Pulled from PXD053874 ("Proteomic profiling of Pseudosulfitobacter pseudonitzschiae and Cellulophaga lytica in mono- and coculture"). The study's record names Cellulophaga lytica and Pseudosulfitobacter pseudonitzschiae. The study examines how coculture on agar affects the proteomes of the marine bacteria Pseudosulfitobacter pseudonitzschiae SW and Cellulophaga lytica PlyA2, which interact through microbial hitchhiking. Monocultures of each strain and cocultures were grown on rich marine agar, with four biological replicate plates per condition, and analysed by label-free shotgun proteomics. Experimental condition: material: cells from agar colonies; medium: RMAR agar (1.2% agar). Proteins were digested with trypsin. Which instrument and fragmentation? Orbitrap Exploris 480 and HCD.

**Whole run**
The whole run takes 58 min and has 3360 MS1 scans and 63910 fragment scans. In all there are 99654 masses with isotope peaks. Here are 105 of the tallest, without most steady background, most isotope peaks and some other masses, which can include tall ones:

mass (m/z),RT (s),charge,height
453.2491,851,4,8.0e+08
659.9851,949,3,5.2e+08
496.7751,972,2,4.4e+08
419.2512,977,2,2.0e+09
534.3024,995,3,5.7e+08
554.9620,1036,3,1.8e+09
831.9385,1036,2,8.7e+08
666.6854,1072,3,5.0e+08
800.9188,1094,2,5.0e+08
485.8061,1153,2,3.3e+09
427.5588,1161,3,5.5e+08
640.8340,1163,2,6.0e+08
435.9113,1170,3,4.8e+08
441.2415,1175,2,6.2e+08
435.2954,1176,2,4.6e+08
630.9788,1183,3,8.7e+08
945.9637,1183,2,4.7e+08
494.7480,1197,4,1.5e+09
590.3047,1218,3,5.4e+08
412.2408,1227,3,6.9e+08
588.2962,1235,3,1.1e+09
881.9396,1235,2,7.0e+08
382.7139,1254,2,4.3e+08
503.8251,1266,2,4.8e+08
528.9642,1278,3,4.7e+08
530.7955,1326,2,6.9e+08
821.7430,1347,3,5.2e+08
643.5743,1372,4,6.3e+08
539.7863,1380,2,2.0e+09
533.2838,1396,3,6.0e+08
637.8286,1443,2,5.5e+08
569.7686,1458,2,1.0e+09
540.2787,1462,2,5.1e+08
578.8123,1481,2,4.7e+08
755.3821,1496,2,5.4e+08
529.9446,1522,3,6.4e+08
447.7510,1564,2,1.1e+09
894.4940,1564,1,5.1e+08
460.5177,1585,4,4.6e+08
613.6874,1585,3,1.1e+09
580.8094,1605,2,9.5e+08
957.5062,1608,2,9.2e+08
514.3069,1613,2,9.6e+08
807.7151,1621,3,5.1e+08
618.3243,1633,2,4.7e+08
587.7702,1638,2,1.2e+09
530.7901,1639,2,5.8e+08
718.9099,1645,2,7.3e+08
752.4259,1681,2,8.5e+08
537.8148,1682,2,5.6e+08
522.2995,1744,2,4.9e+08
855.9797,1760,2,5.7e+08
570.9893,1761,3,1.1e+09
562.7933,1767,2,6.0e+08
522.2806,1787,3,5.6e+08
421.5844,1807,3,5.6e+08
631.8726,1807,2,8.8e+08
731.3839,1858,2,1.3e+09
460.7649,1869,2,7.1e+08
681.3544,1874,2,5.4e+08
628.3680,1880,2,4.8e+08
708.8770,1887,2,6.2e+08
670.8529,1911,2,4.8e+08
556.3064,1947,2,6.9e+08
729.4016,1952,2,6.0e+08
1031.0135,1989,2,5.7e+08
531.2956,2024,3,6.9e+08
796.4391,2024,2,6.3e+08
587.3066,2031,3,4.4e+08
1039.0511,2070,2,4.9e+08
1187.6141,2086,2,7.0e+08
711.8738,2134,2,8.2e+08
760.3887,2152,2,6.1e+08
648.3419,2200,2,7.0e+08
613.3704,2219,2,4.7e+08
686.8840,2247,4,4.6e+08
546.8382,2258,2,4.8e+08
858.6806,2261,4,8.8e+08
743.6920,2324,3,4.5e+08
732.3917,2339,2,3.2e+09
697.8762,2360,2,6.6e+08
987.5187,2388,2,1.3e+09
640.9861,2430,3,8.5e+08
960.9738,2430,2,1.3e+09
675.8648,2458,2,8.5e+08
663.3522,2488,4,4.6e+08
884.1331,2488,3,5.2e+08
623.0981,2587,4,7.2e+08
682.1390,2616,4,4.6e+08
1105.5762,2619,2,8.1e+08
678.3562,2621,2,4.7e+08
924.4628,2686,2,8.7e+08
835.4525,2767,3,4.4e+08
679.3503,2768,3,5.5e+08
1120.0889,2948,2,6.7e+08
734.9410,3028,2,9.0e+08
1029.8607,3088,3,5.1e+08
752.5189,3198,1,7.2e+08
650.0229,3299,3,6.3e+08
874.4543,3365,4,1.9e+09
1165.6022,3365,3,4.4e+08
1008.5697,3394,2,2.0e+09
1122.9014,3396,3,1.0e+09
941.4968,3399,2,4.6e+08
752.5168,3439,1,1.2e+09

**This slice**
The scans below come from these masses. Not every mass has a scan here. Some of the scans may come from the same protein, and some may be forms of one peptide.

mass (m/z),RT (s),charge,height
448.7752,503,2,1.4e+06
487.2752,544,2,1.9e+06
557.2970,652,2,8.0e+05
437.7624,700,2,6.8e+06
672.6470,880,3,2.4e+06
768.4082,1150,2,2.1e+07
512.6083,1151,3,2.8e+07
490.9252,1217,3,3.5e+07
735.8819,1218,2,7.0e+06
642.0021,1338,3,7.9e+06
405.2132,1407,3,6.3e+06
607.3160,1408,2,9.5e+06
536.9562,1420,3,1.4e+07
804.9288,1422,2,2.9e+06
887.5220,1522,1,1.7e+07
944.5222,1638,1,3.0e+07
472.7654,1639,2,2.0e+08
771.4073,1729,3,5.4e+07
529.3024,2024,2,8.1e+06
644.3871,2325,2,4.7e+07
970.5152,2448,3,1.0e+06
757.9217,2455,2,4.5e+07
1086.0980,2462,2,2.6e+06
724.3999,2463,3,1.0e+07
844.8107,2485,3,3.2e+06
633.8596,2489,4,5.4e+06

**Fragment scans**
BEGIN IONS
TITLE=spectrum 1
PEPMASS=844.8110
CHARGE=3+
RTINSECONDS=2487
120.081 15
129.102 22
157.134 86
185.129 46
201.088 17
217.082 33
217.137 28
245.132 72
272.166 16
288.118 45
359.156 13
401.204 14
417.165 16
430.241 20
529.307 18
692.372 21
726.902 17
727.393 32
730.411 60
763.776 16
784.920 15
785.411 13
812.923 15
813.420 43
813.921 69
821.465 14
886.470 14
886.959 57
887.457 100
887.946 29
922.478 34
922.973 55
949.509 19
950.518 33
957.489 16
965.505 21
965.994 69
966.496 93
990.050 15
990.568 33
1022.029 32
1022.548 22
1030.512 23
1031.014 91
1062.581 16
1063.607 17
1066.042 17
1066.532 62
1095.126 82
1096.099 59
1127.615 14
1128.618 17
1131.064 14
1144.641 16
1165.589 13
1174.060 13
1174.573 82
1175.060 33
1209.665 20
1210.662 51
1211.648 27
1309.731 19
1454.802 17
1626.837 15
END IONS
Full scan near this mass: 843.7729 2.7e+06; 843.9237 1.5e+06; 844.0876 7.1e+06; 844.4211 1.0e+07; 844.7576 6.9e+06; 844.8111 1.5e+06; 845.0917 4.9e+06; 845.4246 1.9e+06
Best match: IMVPILDEKQKHEIEAVADLIK (prob. 0.60)
Annotated peaks: y1-H2O+ 129.102, a2+ 217.137, b2+ 245.132, y19+++ 730.411, y17++ 990.050, b9-NH3+ 1022.548, y19++ 1095.126, b20-NH3++ 1128.618, y20++ 1144.641
Likely also present: AISEAESAFGDGSVFIEKYVASPR, charge 3, m/z 844.09; its peaks: b2+ 185.129, b4+ 401.204, y4+ 430.241, y5+ 529.307, y6+ 692.372, y8+ 949.509, y10+ 1209.665

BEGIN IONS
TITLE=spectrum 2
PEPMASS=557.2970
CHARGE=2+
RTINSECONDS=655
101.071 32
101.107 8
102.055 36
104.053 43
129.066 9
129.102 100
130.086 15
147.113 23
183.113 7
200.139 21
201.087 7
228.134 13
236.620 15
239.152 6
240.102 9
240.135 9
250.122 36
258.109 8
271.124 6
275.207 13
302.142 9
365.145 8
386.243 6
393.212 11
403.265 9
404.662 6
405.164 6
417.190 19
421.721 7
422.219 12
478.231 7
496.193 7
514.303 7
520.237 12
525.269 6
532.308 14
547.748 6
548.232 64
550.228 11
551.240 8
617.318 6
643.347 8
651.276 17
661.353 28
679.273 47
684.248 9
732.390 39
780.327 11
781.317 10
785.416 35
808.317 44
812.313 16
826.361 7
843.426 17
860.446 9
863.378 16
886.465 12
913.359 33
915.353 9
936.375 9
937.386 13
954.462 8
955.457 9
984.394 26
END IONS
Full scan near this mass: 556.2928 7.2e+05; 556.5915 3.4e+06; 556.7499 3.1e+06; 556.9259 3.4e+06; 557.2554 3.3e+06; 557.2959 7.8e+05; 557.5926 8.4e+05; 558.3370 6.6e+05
Best match: no peptide assigned
Part of the spectrum fits: MREMMEQAEEQKK, charge 3, m/z 556.59; its peaks: y1+ 147.113, y2+ 275.207, y3+ 403.265, b3+ 417.190, y4+ 532.308, b4+ 548.232, y5+ 661.353, b5+ 679.273, y6+ 732.390, b6+ 808.317, y7+ 860.446, b7+ 936.375

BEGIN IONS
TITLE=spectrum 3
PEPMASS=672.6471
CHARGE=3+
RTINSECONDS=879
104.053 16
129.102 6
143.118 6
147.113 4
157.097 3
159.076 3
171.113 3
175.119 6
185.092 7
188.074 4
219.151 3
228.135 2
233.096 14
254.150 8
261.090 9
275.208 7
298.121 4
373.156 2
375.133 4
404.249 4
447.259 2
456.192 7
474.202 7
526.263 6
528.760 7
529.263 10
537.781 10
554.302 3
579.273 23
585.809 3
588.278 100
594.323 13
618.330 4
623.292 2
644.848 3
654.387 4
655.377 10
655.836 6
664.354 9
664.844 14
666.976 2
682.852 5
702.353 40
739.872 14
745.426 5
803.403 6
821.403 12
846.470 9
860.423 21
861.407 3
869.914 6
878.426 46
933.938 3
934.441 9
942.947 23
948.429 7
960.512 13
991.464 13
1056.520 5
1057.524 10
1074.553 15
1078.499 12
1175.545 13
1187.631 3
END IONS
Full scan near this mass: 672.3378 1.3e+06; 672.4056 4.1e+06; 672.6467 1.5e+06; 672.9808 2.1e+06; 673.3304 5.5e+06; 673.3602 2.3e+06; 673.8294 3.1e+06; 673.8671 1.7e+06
Best match: MENYNEQYRNEKLER (prob. 0.99)
Annotated peaks: immonium M 104.053, y1+ 175.119, a2+ 233.096, b2+ 261.090, b3+ 375.133, y8++ 554.302, y9++ 618.330, precursor-NH3+++ 666.976, y10++ 682.852, y11++ 739.872, y12++ 821.403, y13-NH3++ 869.914, y13++ 878.426, y14-H2O++ 933.938, y14-NH3++ 934.441, y14++ 942.947
Likely also present: AVPSMGTPTTGGNR, charge 2, m/z 673.33; its peaks: b2+ 171.113, y7+ 702.353, y8+ 803.403, y9+ 860.423, y10+ 991.464, y11+ 1078.499, y12+ 1175.545

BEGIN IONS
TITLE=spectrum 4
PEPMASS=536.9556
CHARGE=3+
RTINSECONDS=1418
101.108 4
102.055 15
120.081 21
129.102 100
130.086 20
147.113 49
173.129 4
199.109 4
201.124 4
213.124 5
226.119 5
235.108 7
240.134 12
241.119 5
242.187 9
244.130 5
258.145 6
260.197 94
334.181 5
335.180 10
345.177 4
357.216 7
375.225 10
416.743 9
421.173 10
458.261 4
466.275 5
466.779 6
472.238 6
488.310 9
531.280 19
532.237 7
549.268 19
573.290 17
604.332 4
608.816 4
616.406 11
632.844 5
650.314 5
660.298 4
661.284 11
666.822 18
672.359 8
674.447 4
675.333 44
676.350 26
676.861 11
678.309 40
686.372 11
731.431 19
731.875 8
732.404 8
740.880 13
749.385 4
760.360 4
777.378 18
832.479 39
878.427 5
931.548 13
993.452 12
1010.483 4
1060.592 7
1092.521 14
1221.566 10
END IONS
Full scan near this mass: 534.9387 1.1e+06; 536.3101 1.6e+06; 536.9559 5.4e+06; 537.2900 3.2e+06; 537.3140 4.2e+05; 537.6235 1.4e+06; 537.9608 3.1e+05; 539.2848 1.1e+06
Best match: KESGFEVTDKIDIK (prob. 0.99)
Annotated peaks: a1+ 101.108, immonium E 102.055, immonium F 120.081, y1-H2O+ 129.102, y1-NH3+ 130.086, y1+ 147.113, internal-VT-CO 173.129, internal-VT 201.124, b2-H2O+ 240.134, b2-NH3+ 241.119, y2-H2O+ 242.187, internal-DK 244.130, b2+ 258.145, y2+ 260.197, b3+ 345.177, y3-H2O+ 357.216, y3+ 375.225, y7++ 416.743, internal-ESGF 421.173, internal-TDKI 458.261, y8++ 466.275, internal-DKID 472.238, y4+ 488.310, precursor-NH3+++ 531.280, b5-NH3+ 532.237, b5+ 549.268, y10++ 604.332, b11-H2O++ 608.816, y5+ 616.406, y11++ 632.844, a6+ 650.314, b6-H2O+ 660.298, b6-NH3+ 661.284, b12-NH3++ 666.822, b12++ 675.333, b6+ 678.309, y6+ 731.431, b13++ 731.875, y13++ 740.880, a7+ 749.385, b7-NH3+ 760.360, b7+ 777.378, y7+ 832.479, b8+ 878.427, y8+ 931.548, b9+ 993.452, y9+ 1060.592

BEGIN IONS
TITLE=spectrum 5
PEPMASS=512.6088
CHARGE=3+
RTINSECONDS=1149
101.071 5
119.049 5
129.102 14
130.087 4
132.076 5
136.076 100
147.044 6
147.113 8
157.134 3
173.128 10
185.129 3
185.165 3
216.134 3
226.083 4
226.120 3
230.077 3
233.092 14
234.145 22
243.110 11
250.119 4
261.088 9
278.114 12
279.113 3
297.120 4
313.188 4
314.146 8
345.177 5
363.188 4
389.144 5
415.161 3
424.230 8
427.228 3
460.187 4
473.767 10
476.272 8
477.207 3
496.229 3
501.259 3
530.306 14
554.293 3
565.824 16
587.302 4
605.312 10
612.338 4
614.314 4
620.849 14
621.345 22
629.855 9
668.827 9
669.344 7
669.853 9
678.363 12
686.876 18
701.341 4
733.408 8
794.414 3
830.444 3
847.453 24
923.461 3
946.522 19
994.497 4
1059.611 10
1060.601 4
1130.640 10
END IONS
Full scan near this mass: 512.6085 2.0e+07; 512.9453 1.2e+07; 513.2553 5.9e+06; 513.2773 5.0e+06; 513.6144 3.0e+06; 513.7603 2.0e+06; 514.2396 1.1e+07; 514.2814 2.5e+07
Best match: YNQALVNKELESK (prob. 0.99)
Annotated peaks: immonium Q 101.071, y1-H2O+ 129.102, y1-NH3+ 130.087, immonium Y 136.076, y1+ 147.113, internal-AL-CO 157.134, internal-AL 185.129, y2-H2O+ 216.134, y2+ 234.145, internal-NQ 243.110, a2+ 250.119, b2-NH3+ 261.088, b2+ 278.114, internal-QAL 313.188, internal-NQA 314.146, y3-H2O+ 345.177, y3+ 363.188, b3-NH3+ 389.144, y7++ 424.230, internal-NQAL 427.228, b4-NH3+ 460.187, y8++ 473.767, y4+ 476.272, b4+ 477.207, y9++ 530.306, y10++ 565.824, y5-H2O+ 587.302, y5+ 605.312, y11-H2O++ 620.849, y11-NH3++ 621.345, y11++ 629.855, y12-NH3++ 678.363, y12++ 686.876, y6+ 733.408, y7+ 847.453, y8+ 946.522, y9+ 1059.611, y10+ 1130.640
Likely also present: TVDNLAETDKQFR, charge 3, m/z 512.93; its peaks: b6+ 614.314, y6+ 794.414, y7+ 923.461, y8+ 994.497

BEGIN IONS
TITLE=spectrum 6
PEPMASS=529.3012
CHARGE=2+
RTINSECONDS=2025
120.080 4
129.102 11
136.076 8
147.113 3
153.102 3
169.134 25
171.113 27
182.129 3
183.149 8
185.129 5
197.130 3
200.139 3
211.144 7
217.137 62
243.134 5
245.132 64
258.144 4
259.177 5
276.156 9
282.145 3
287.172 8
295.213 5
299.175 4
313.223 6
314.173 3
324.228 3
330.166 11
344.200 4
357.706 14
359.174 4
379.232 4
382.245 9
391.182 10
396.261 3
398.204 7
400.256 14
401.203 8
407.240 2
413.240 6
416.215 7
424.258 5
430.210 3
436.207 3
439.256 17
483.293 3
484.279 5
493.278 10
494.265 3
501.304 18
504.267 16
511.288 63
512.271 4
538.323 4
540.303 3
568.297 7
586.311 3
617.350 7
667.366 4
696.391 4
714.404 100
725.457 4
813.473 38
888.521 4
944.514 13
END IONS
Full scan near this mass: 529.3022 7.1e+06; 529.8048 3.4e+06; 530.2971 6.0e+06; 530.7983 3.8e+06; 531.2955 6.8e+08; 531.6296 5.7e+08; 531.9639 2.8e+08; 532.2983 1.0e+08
Best match: IMVPILDEK (prob. 0.99)
Annotated peaks: y1-H2O+ 129.102, y1+ 147.113, internal-VP-CO 169.134, internal-PI-CO 183.149, internal-VP 197.130, internal-PI 211.144, a2+ 217.137, b2+ 245.132, y2-H2O+ 258.144, y2+ 276.156, internal-PIL 324.228, b3+ 344.200, y6++ 357.706, y3+ 391.182, y7++ 407.240, internal-PILD 439.256, y4+ 504.267, internal-PILDE 568.297, y5+ 617.350, y6-H2O+ 696.391, y6+ 714.404, y7+ 813.473, y8+ 944.514

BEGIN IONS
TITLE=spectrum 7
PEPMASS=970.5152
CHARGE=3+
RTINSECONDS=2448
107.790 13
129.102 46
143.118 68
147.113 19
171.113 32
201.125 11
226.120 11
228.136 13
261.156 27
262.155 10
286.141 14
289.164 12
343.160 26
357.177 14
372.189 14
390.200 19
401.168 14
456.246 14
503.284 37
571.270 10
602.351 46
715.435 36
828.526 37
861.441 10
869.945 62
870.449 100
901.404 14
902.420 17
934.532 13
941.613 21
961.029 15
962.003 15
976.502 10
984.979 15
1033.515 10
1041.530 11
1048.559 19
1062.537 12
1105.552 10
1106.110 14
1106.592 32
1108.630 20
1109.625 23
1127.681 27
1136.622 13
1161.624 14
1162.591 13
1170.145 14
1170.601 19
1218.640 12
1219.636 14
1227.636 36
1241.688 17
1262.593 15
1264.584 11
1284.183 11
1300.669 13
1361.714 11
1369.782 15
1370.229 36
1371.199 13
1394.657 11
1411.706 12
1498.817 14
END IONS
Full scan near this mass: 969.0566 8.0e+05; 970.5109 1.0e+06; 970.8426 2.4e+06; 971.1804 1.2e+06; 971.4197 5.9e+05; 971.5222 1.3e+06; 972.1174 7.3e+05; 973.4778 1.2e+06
Best match: AVGDLDQDDIQKIEQNGEIIIVIENK (prob. 0.99)
Annotated peaks: y1-H2O+ 129.102, a2+ 143.118, y1+ 147.113, b2+ 171.113, b3+ 228.136, y2+ 261.156, internal-GDL 286.141, b4+ 343.160, internal-LDQ 357.177, y3-H2O+ 372.189, y3+ 390.200, internal-GDLD 401.168, b5+ 456.246, y4+ 503.284, b6+ 571.270, y5+ 602.351, y6+ 715.435, y7+ 828.526, y16++ 934.532, y8+ 941.613, b18++ 984.979, y19++ 1106.110, y10+ 1127.681, y20-NH3++ 1161.624, y20++ 1170.145, y21-H2O++ 1218.640, y21++ 1227.636, y11+ 1241.688, y22++ 1284.183, y24-NH3++ 1361.714, y12+ 1369.782, y24++ 1370.229, b13-NH3+ 1394.657, b13+ 1411.706, y13+ 1498.817

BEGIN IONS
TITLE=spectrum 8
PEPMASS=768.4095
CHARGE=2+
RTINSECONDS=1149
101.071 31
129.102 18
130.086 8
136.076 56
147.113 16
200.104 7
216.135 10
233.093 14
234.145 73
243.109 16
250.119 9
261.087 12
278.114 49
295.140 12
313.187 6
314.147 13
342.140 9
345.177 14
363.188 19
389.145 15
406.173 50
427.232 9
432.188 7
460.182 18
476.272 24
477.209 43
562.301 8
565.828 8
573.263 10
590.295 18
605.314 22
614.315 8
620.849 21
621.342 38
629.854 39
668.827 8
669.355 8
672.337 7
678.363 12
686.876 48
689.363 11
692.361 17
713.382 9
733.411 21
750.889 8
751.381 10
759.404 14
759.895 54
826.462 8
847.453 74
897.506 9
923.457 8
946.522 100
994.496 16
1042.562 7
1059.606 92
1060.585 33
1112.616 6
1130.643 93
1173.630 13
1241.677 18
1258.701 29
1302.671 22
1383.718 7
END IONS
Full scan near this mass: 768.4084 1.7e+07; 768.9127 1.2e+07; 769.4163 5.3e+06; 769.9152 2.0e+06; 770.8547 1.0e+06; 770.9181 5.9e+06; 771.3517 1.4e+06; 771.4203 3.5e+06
Same neutral mass as scan 5, in a different charge state and at about the same time. Recurring here: scan 5's y6+, y7+, y8+, y9+, y10+, y10++, y11++ and y12++.
Best match: YNQALVNKELESK (prob. 0.99)
Annotated peaks: immonium Q 101.071, y1-H2O+ 129.102, y1-NH3+ 130.086, immonium Y 136.076, y1+ 147.113, internal-QA 200.104, y2-H2O+ 216.135, y2+ 234.145, internal-NQ 243.109, a2+ 250.119, b2-NH3+ 261.087, b2+ 278.114, internal-QAL 313.187, internal-NQA 314.147, y3-H2O+ 345.177, y3+ 363.188, b3-NH3+ 389.145, b3+ 406.173, internal-NQAL 427.232, b4-NH3+ 460.182, y4+ 476.272, b4+ 477.209, a5+ 562.301, y10++ 565.828, b5-NH3+ 573.263, b5+ 590.295, y5+ 605.314, y11-H2O++ 620.849, y11-NH3++ 621.342, y11++ 629.854, b6-NH3+ 672.337, y12-NH3++ 678.363, y12++ 686.876, b6+ 689.363, y6+ 733.411, precursor-H2O++ 759.404, precursor-NH3++ 759.895, y7+ 847.453, y8+ 946.522, y9+ 1059.606, y10+ 1130.643, b10+ 1173.630, y11-NH3+ 1241.677, y11+ 1258.701, b11+ 1302.671

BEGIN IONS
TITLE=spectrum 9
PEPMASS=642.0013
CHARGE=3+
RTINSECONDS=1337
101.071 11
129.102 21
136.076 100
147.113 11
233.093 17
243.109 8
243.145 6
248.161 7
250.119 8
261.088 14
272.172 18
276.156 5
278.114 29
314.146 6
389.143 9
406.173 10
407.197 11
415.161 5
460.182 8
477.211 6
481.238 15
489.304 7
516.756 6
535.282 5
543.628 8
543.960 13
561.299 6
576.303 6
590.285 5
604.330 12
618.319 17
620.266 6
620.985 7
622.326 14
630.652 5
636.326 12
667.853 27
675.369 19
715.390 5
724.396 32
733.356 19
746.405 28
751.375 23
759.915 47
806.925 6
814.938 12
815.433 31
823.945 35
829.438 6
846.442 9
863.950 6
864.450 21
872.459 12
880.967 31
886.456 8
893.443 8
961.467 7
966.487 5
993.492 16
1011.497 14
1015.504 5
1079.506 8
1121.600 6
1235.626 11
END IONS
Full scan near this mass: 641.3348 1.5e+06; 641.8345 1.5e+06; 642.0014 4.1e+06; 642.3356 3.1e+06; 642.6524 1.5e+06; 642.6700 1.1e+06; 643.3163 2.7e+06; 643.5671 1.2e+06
Relative to scan 5, the neutral mass is about 388.18 Da heavier. Shared peaks include that scan's b2+, b4+ and y1+. Moved by the same mass, divided by the ion's charge: that scan's y2+ to 622.326 (y5+ here), y4+ to 864.450 (y7+ here), y5+ to 993.492 (y8+ here), y7+ to 1235.626 (y10+ here), y7++ to 618.319 (y10++ here).
Best match: YNQALVNKELESKMEK (prob. 0.99)
Annotated peaks: immonium Q 101.071, y1-H2O+ 129.102, immonium Y 136.076, y1+ 147.113, internal-NQ 243.109, internal-NK 243.145, a2+ 250.119, b2-NH3+ 261.088, y2+ 276.156, b2+ 278.114, internal-NQA 314.146, b3-NH3+ 389.143, b3+ 406.173, y3+ 407.197, b4-NH3+ 460.182, b4+ 477.211, y9++ 561.299, y10++ 618.319, y5+ 622.326, precursor-NH3+++ 636.326, y11++ 667.853, y12-H2O++ 715.390, y12++ 724.396, y6-H2O+ 733.356, y13++ 759.915, y14-H2O++ 814.938, y14-NH3++ 815.433, y14++ 823.945, y7-H2O+ 846.442, y7+ 864.450, y15-NH3++ 872.459, y15++ 880.967, y8+ 993.492, y10+ 1235.626

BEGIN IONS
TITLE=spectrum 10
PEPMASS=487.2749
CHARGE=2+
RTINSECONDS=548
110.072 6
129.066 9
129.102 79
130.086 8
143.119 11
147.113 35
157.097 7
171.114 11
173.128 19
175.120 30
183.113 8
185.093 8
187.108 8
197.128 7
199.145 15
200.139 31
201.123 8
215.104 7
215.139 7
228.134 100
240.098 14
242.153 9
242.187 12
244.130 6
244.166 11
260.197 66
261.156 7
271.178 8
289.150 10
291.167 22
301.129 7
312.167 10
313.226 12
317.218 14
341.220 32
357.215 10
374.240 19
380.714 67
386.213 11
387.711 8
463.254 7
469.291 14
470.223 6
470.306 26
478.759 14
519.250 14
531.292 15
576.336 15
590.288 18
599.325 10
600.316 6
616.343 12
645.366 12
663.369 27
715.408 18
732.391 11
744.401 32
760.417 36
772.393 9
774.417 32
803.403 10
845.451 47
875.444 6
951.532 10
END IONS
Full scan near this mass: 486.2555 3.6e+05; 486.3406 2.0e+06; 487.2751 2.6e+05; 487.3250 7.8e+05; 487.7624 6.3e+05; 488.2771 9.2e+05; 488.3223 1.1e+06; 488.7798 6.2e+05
Best match: KAALKDGDR (prob. 0.85)
Annotated peaks: y1+ 175.120, b2-NH3+ 183.113, b2+ 200.139, b3+ 271.178, y7++ 387.711, precursor-NH3++ 478.759, y5+ 590.288, y7+ 774.417, y8+ 845.451

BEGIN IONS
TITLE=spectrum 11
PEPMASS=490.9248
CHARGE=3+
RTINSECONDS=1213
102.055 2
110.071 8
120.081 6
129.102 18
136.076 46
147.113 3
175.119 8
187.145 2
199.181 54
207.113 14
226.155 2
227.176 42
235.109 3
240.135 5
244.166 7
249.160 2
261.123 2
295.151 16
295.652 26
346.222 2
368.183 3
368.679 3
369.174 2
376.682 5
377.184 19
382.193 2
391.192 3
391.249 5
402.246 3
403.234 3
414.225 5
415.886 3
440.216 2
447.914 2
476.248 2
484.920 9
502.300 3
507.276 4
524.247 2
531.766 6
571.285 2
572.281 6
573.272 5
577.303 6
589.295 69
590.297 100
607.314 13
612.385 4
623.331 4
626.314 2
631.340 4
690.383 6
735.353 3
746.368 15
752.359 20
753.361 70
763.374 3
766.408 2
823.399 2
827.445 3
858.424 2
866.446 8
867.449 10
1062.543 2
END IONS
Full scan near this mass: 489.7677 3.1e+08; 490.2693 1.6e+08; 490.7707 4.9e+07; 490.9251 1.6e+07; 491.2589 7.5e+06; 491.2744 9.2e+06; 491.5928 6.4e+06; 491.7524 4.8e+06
Best match: EKAESVHLADFPK (prob. 0.90)
Annotated peaks: a1+ 102.055, immonium H 110.071, immonium F 120.081, y1-H2O+ 129.102, y1+ 147.113, y2-H2O+ 226.155, b2-H2O+ 240.135, y2+ 244.166, b7-H2O++ 382.193, b7++ 391.192, y7++ 414.225, b4-H2O+ 440.216, y12+++ 447.914, precursor-H2O+++ 484.920, y9++ 507.276, b10-H2O++ 531.766, y5+ 577.303, y11++ 607.314, b6-H2O+ 626.314, y6+ 690.383, b7-H2O+ 763.374, y7+ 827.445

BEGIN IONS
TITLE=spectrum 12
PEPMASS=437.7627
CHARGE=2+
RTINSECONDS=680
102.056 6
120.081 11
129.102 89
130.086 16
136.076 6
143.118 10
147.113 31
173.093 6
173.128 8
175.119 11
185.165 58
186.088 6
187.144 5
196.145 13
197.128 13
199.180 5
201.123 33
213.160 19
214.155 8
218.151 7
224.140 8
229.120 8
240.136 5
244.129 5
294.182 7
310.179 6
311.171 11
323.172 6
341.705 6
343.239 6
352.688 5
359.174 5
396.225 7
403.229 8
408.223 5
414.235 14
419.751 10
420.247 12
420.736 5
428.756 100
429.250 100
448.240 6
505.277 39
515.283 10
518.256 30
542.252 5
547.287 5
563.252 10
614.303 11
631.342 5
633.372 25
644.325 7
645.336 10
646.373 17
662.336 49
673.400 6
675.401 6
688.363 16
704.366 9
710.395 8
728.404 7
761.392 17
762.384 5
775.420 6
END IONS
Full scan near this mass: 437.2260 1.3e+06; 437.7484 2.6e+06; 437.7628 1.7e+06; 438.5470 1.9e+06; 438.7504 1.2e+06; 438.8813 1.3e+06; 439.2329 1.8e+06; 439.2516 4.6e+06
Best match: QIKPNFK (prob. 0.99)
Annotated peaks: immonium F 120.081, y1-H2O+ 129.102, y1-NH3+ 130.086, y1+ 147.113, a2+ 214.155, b2-H2O+ 224.140, y2+ 294.182, internal-PNF 359.174, y3+ 408.223, precursor-H2O++ 428.756, precursor-NH3++ 429.250, y4+ 505.277, y5+ 633.372, b6-H2O+ 710.395, b6+ 728.404
Likely also present: ANGIDVER, charge 2, m/z 437.23; its peaks: y1+ 175.119, b2+ 186.088, y3+ 403.229, y4+ 518.256, y5+ 631.342, y6+ 688.363

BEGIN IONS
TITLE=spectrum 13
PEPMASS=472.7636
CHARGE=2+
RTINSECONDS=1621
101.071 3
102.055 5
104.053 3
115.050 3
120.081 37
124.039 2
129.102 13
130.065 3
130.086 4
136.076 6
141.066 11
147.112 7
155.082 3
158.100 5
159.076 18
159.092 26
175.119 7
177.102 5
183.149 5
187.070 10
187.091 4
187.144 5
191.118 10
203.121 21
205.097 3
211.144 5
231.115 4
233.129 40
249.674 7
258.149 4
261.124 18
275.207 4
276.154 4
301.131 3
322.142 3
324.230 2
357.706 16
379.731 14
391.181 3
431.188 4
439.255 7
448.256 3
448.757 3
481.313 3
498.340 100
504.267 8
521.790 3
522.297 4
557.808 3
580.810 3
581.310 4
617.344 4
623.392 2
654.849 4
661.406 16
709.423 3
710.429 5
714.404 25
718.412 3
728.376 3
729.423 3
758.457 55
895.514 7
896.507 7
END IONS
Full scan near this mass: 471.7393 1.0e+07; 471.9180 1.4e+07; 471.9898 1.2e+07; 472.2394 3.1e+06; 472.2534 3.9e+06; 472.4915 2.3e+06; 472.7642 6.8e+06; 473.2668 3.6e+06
Compared with scan 6, the neutral mass is about 113.08 Da lighter. Shared peaks include scan 6's y1+, y2+, y3+, y4+, y5+, y6+ and y6++.
Best match: MVPILDEK (prob. 0.90)
Annotated peaks: immonium E 102.055, immonium M 104.053, y1-H2O+ 129.102, y1-NH3+ 130.086, y1+ 147.112, a2+ 203.121, b2+ 231.115, y2-H2O+ 258.149, y2+ 276.154, y6++ 357.706, y3+ 391.181, y4+ 504.267, y5+ 617.344, y6+ 714.404

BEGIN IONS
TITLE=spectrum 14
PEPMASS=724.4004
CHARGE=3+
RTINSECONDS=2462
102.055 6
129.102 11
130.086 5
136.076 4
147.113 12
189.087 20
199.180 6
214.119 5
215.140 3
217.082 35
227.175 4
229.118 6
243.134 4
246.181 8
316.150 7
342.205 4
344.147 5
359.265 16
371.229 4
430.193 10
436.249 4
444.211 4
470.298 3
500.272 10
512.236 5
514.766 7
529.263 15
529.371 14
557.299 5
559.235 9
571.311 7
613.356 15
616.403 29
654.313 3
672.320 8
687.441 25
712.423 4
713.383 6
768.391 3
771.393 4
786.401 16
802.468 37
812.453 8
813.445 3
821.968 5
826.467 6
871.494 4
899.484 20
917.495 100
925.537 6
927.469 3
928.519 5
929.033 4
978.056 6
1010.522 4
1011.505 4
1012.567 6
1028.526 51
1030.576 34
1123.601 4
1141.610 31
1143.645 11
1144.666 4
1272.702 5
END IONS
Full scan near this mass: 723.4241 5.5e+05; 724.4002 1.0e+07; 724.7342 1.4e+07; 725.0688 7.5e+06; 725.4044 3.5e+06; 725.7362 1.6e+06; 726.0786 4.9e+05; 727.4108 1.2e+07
Best match: SEVNVKEIELLDDASGILVK (prob. 0.99)
Annotated peaks: immonium E 102.055, y1-H2O+ 129.102, y1-NH3+ 130.086, y1+ 147.113, a2+ 189.087, internal-LL-CO 199.180, internal-VN 214.119, internal-EI-CO 215.140, b2+ 217.082, internal-LL 227.175, internal-EV 229.118, internal-EI 243.134, y2+ 246.181, b3+ 316.150, internal-LLD 342.205, internal-LDD 344.147, y3+ 359.265, internal-KEI 371.229, b4+ 430.193, internal-VKEI 470.298, internal-KEIE 500.272, b5-NH3+ 512.236, b9++ 514.766, b5+ 529.263, y5+ 529.371, b10++ 571.311, y6+ 616.403, y7+ 687.441, b7-H2O+ 768.391, b7+ 786.401, y8+ 802.468, y15++ 821.968, y16++ 871.494, b8+ 899.484, y9+ 917.495, y17++ 928.519, y18++ 978.056, b9-H2O+ 1010.522, b9-NH3+ 1011.505, y10-H2O+ 1012.567, b9+ 1028.526, y10+ 1030.576, b10-H2O+ 1123.601, b10+ 1141.610, y12+ 1272.702

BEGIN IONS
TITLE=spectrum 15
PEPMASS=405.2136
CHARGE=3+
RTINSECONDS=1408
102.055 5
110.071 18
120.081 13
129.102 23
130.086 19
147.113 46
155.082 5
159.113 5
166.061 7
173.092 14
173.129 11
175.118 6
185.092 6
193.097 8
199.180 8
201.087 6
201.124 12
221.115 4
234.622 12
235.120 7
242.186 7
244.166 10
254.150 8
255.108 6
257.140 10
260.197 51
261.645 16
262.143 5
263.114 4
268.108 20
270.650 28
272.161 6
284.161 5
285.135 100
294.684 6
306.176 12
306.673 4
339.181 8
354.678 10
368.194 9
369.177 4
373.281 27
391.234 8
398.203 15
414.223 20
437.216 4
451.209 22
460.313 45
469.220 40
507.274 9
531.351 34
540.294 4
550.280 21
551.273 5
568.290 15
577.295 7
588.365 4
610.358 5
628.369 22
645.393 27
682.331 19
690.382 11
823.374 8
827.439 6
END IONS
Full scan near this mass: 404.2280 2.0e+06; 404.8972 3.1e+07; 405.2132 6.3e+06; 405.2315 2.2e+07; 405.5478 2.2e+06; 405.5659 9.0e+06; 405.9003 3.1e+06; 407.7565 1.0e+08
Against scan 11, the neutral mass is about 257.13 Da lighter. The peaks in common include scan 11's y1+, y2+, y5+, y6+, y7+, y7++ and y9++.
Best match: AESVHLADFPK (prob. 0.99)
Annotated peaks: immonium E 102.055, immonium H 110.071, immonium F 120.081, y1-H2O+ 129.102, y1-NH3+ 130.086, y1+ 147.113, a2+ 173.092, b2+ 201.087, y2+ 244.166, b4-H2O+ 369.177, y3+ 391.234, y7++ 414.223, internal-HLAD 437.216, y9++ 507.274, y5+ 577.295, y6+ 690.382, y7+ 827.439
Likely also present: FHPSVNASILK, charge 3, m/z 404.90; its peaks: y2+ 260.197, b2+ 285.135, y3+ 373.281, y4+ 460.313, b4+ 469.220, y5+ 531.351, b5+ 568.290, y6+ 645.393, b6+ 682.331

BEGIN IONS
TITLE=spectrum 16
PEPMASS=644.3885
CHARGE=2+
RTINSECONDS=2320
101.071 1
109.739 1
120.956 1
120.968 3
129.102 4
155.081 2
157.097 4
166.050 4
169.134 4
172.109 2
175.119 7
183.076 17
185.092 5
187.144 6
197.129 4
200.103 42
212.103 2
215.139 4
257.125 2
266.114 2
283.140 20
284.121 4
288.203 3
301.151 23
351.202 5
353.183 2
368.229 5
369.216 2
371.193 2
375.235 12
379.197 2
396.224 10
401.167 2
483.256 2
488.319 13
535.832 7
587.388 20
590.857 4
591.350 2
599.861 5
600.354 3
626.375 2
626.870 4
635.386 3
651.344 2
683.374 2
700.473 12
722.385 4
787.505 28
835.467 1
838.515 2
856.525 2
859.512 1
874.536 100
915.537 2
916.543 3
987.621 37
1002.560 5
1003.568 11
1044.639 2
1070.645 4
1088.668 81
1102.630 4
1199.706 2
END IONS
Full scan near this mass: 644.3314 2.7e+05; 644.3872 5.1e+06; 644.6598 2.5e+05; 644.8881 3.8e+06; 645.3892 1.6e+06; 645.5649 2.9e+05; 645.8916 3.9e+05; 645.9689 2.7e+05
Best match: AQTISSLVLSIR (prob. 0.99)
Annotated peaks: immonium Q 101.071, a2+ 172.109, y1+ 175.119, b2-NH3+ 183.076, internal-TI-CO 187.144, internal-TI-H2O 197.129, b2+ 200.103, internal-TI 215.139, b3-H2O+ 283.140, b3-NH3+ 284.121, y2+ 288.203, b3+ 301.151, y3+ 375.235, b4-H2O+ 396.224, b5-H2O+ 483.256, y4+ 488.319, y10-H2O++ 535.832, y5+ 587.388, y11-H2O++ 599.861, y11-NH3++ 600.354, precursor-H2O++ 635.386, b7-H2O+ 683.374, y6+ 700.473, y7+ 787.505, y8-H2O+ 856.525, y8+ 874.536, y9+ 987.621, y10+ 1088.668, y11-NH3+ 1199.706

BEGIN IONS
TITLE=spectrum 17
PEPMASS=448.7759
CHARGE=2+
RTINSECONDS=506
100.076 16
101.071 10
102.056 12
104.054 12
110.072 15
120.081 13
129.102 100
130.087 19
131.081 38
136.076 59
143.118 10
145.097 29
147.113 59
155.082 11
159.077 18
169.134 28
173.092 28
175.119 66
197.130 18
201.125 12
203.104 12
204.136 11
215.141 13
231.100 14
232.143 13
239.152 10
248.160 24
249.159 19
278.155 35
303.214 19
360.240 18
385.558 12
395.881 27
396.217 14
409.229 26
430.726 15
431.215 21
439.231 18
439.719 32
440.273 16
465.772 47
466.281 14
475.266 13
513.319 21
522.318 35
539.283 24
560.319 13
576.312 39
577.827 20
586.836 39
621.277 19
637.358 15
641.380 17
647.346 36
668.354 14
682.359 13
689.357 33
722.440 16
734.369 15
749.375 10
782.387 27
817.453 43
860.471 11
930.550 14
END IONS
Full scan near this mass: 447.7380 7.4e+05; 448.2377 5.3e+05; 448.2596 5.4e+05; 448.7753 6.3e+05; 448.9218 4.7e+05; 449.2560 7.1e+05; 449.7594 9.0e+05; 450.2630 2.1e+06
Best match: VRQPLQR (prob. 0.35)
Annotated peaks: immonium Q 101.071, y1+ 175.119, b4-H2O++ 232.143, b2-NH3+ 239.152, y4+ 513.319, y5+ 641.380, b6+ 722.440

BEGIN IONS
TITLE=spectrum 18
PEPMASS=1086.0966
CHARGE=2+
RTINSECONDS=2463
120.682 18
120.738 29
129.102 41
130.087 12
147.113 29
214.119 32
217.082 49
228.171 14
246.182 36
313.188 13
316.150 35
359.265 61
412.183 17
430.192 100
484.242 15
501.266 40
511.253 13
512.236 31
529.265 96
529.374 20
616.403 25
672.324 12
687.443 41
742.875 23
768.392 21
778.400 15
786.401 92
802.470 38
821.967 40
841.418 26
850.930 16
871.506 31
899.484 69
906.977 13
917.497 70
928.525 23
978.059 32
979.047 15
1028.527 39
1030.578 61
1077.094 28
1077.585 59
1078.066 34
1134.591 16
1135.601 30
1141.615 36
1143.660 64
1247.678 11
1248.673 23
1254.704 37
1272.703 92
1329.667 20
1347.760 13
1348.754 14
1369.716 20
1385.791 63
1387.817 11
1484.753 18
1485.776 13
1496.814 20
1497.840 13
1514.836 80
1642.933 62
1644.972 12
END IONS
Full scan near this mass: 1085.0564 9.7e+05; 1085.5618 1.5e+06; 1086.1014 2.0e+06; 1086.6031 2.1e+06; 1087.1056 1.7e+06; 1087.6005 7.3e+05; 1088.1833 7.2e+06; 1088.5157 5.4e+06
Same neutral mass as scan 14, at another charge and at about the same time. The peaks in common include that scan's y8+, y9+, y10+, y12+, y15++, y16++, y17++ and y18++.
Best match: SEVNVKEIELLDDASGILVK (prob. 0.99)
Annotated peaks: y1-H2O+ 129.102, y1-NH3+ 130.087, y1+ 147.113, internal-VN 214.119, b2+ 217.082, y2-H2O+ 228.171, y2+ 246.182, internal-VNV 313.188, b3+ 316.150, y3+ 359.265, b4-H2O+ 412.183, b4+ 430.192, a5+ 501.266, b5-H2O+ 511.253, b5-NH3+ 512.236, b5+ 529.265, y5+ 529.374, y6+ 616.403, y7+ 687.443, b13++ 742.875, b7-H2O+ 768.392, b14++ 778.400, b7+ 786.401, y8+ 802.470, y15++ 821.967, b16-H2O++ 841.418, y16++ 871.506, b8+ 899.484, b17++ 906.977, y9+ 917.497, y17++ 928.525, y18++ 978.059, b9+ 1028.527, y10+ 1030.578, precursor-H2O++ 1077.094, precursor-NH3++ 1077.585, b10+ 1141.615, y11+ 1143.660, b11+ 1254.704, y12+ 1272.703, b12+ 1369.716, y13+ 1385.791, b13+ 1484.753, y14-H2O+ 1496.814, y14+ 1514.836, y15+ 1642.933

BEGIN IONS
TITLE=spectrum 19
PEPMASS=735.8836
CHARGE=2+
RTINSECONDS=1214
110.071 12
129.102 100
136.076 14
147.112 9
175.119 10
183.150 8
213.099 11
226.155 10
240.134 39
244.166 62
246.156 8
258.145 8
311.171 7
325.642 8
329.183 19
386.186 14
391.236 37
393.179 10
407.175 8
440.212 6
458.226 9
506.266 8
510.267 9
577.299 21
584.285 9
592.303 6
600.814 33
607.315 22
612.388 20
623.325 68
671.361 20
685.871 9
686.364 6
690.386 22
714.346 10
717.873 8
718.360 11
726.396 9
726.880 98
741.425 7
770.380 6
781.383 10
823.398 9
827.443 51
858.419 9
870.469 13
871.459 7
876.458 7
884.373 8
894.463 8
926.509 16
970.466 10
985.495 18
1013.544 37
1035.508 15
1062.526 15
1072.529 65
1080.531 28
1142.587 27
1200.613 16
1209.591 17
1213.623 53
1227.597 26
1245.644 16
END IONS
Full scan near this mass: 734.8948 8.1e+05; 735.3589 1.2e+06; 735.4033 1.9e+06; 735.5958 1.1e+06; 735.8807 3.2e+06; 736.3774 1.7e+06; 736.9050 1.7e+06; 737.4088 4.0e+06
Same neutral mass as scan 11, at another charge and at about the same time. Shared peaks include that scan's y1+, y2+, y5+, y6+, y7+ and y11++.
Best match: EKAESVHLADFPK (prob. 0.99)
Annotated peaks: immonium H 110.071, y1-H2O+ 129.102, y1+ 147.112, y2-H2O+ 226.155, b2-H2O+ 240.134, y2+ 244.166, b2+ 258.145, b3-H2O+ 311.171, b3+ 329.183, y3+ 391.236, b4-H2O+ 440.212, b4+ 458.226, y4+ 506.266, y5+ 577.299, y11++ 607.315, y12++ 671.361, y6+ 690.386, precursor-H2O++ 726.880, b7+ 781.383, y7+ 827.443, b8-H2O+ 876.458, b8+ 894.463, y8+ 926.509, y9+ 1013.544, b10-H2O+ 1062.526, b10+ 1080.531, y10+ 1142.587, b11-H2O+ 1209.591, y11+ 1213.623, b11+ 1227.597

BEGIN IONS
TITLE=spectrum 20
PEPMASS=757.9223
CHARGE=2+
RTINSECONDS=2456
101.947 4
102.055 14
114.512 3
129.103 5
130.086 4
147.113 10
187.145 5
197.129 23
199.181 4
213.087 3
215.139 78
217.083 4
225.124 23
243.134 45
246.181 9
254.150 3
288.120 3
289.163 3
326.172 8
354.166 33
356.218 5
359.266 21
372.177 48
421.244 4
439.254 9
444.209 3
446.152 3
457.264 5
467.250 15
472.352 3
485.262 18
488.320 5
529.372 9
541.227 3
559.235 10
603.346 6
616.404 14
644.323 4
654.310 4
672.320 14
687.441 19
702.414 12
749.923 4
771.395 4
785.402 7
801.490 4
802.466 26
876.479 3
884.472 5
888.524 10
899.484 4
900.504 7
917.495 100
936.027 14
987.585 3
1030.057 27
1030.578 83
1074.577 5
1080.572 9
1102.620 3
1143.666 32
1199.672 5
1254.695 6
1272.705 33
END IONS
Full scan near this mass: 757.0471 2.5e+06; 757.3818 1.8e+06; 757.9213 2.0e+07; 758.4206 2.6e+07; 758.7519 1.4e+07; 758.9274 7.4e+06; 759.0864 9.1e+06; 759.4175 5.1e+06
Compared with scan 18, the neutral mass is about 656.35 Da lighter. Shared peaks include scan 18's y5+, y6+, y7+, y8+, y9+, y10+, y11+ and y12+. Moved by the same mass: scan 18's b8+ to 243.134 (b2+ here), b9+ to 372.177 (b3+ here), b10+ to 485.262 (b4+ here).
Best match: EIELLDDASGILVK (prob. 0.99)
Annotated peaks: a1+ 102.055, y1-H2O+ 129.103, y1-NH3+ 130.086, y1+ 147.113, a2+ 215.139, b2-H2O+ 225.124, b2+ 243.134, y2+ 246.181, b3-H2O+ 354.166, internal-IEL 356.218, y3+ 359.266, b3+ 372.177, a4+ 457.264, b4-H2O+ 467.250, y4+ 472.352, b4+ 485.262, y5+ 529.372, y6+ 616.404, y7+ 687.441, y8+ 802.466, y9-H2O+ 899.484, y9+ 917.495, y10+ 1030.578, y11+ 1143.666, y12-H2O+ 1254.695, y12+ 1272.705
Likely also present: LTGMAFRVPTPDVSVVDLTVR, charge 3, m/z 758.42; its peaks: y4+ 488.320, y5+ 603.346, y6+ 702.414, b8+ 876.479, y9+ 987.585, b10+ 1074.577, y11+ 1199.672

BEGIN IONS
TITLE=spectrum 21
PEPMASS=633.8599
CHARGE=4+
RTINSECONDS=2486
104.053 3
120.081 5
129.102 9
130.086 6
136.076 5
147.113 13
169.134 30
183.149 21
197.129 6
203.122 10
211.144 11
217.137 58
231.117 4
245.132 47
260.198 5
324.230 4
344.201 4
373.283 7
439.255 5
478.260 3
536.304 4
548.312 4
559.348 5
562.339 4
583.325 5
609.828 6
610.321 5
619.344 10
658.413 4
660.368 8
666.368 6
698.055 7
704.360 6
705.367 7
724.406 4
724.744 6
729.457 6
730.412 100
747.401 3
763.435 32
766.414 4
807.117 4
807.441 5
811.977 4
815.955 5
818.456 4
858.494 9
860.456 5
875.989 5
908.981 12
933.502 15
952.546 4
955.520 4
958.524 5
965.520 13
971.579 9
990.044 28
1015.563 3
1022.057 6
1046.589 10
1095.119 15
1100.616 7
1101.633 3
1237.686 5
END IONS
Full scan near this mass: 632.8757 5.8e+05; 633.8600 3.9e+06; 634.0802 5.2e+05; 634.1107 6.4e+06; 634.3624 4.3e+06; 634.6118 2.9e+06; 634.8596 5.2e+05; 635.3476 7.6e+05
Against scan 6, this peptide measures about 1474.82 Da heavier. Recurring here: scan 6's b2+, b3+ and y1+. Shifted by that mass, divided by the ion's charge: scan 6's y6++ to 1095.119 (y19++ here).
Best match: IMVPILDEKQKHEIEAVADLIK (prob. 0.99)
Annotated peaks: immonium M 104.053, y1-H2O+ 129.102, y1-NH3+ 130.086, y1+ 147.113, internal-VP-CO 169.134, internal-PI-CO 183.149, internal-VP 197.129, internal-MV-CO 203.122, internal-PI 211.144, a2+ 217.137, internal-MV 231.117, b2+ 245.132, y2+ 260.198, internal-PIL 324.230, b3+ 344.201, y3+ 373.283, internal-PILD 439.255, y5+ 559.348, y11++ 619.344, y6+ 658.413, y17+++ 660.368, y18+++ 698.055, y7+ 729.457, y19+++ 730.412, y20+++ 763.435, y21+++ 807.117, y8+ 858.494, y15++ 875.989, y16++ 933.502, y9+ 971.579, y17++ 990.044, y18++ 1046.589, y19++ 1095.119, y10+ 1100.616, y11+ 1237.686

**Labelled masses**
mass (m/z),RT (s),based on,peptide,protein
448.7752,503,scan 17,VRQPLQR (only a guess),"ileS, if the peptide is right"
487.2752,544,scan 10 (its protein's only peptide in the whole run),KAALKDGDR,Uncharacterized protein (A0A9Q2P407) (rests on one peptide)
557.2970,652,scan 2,no label,-
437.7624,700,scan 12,QIKPNFK,ileS
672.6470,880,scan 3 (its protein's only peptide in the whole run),MENYNEQYRNEKLER,2TM domain-containing protein (F0RI53) (rests on one peptide)
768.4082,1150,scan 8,YNQALVNKELESK,ileS
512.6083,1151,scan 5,YNQALVNKELESK,ileS
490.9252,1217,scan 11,EKAESVHLADFPK,ileS
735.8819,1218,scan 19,EKAESVHLADFPK,ileS
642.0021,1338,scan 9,YNQALVNKELESKMEK,ileS
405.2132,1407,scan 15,AESVHLADFPK,ileS
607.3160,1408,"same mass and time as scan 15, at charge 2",AESVHLADFPK,ileS
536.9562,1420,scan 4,KESGFEVTDKIDIK,ileS
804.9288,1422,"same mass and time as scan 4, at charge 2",KESGFEVTDKIDIK,ileS
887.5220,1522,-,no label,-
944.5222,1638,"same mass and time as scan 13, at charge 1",MVPILDEK,ileS
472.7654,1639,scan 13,MVPILDEK,ileS
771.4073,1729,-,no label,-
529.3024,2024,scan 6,IMVPILDEK,ileS
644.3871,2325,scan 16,AQTISSLVLSIR,ileS
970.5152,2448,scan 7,AVGDLDQDDIQKIEQNGEIIIVIENK,ileS
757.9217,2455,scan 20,EIELLDDASGILVK,ileS
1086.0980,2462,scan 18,SEVNVKEIELLDDASGILVK,ileS
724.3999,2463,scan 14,SEVNVKEIELLDDASGILVK,ileS
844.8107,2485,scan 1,IMVPILDEKQKHEIEAVADLIK (uncertain),"ileS, if the peptide is right"
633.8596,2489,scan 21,IMVPILDEKQKHEIEAVADLIK,ileS

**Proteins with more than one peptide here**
- Scans 4, 5, 6, 7, 8, 9, 11, 12, 13, 14, 15, 16, 18, 19, 20 and 21: 13 peptides of Isoleucine--tRNA ligase (ileS, F0REU4). These scans cover residues 867-907, 921-969, 985-1010 and 1067-1080 of its 1133 residues. Scans 1 and 17 may belong here too.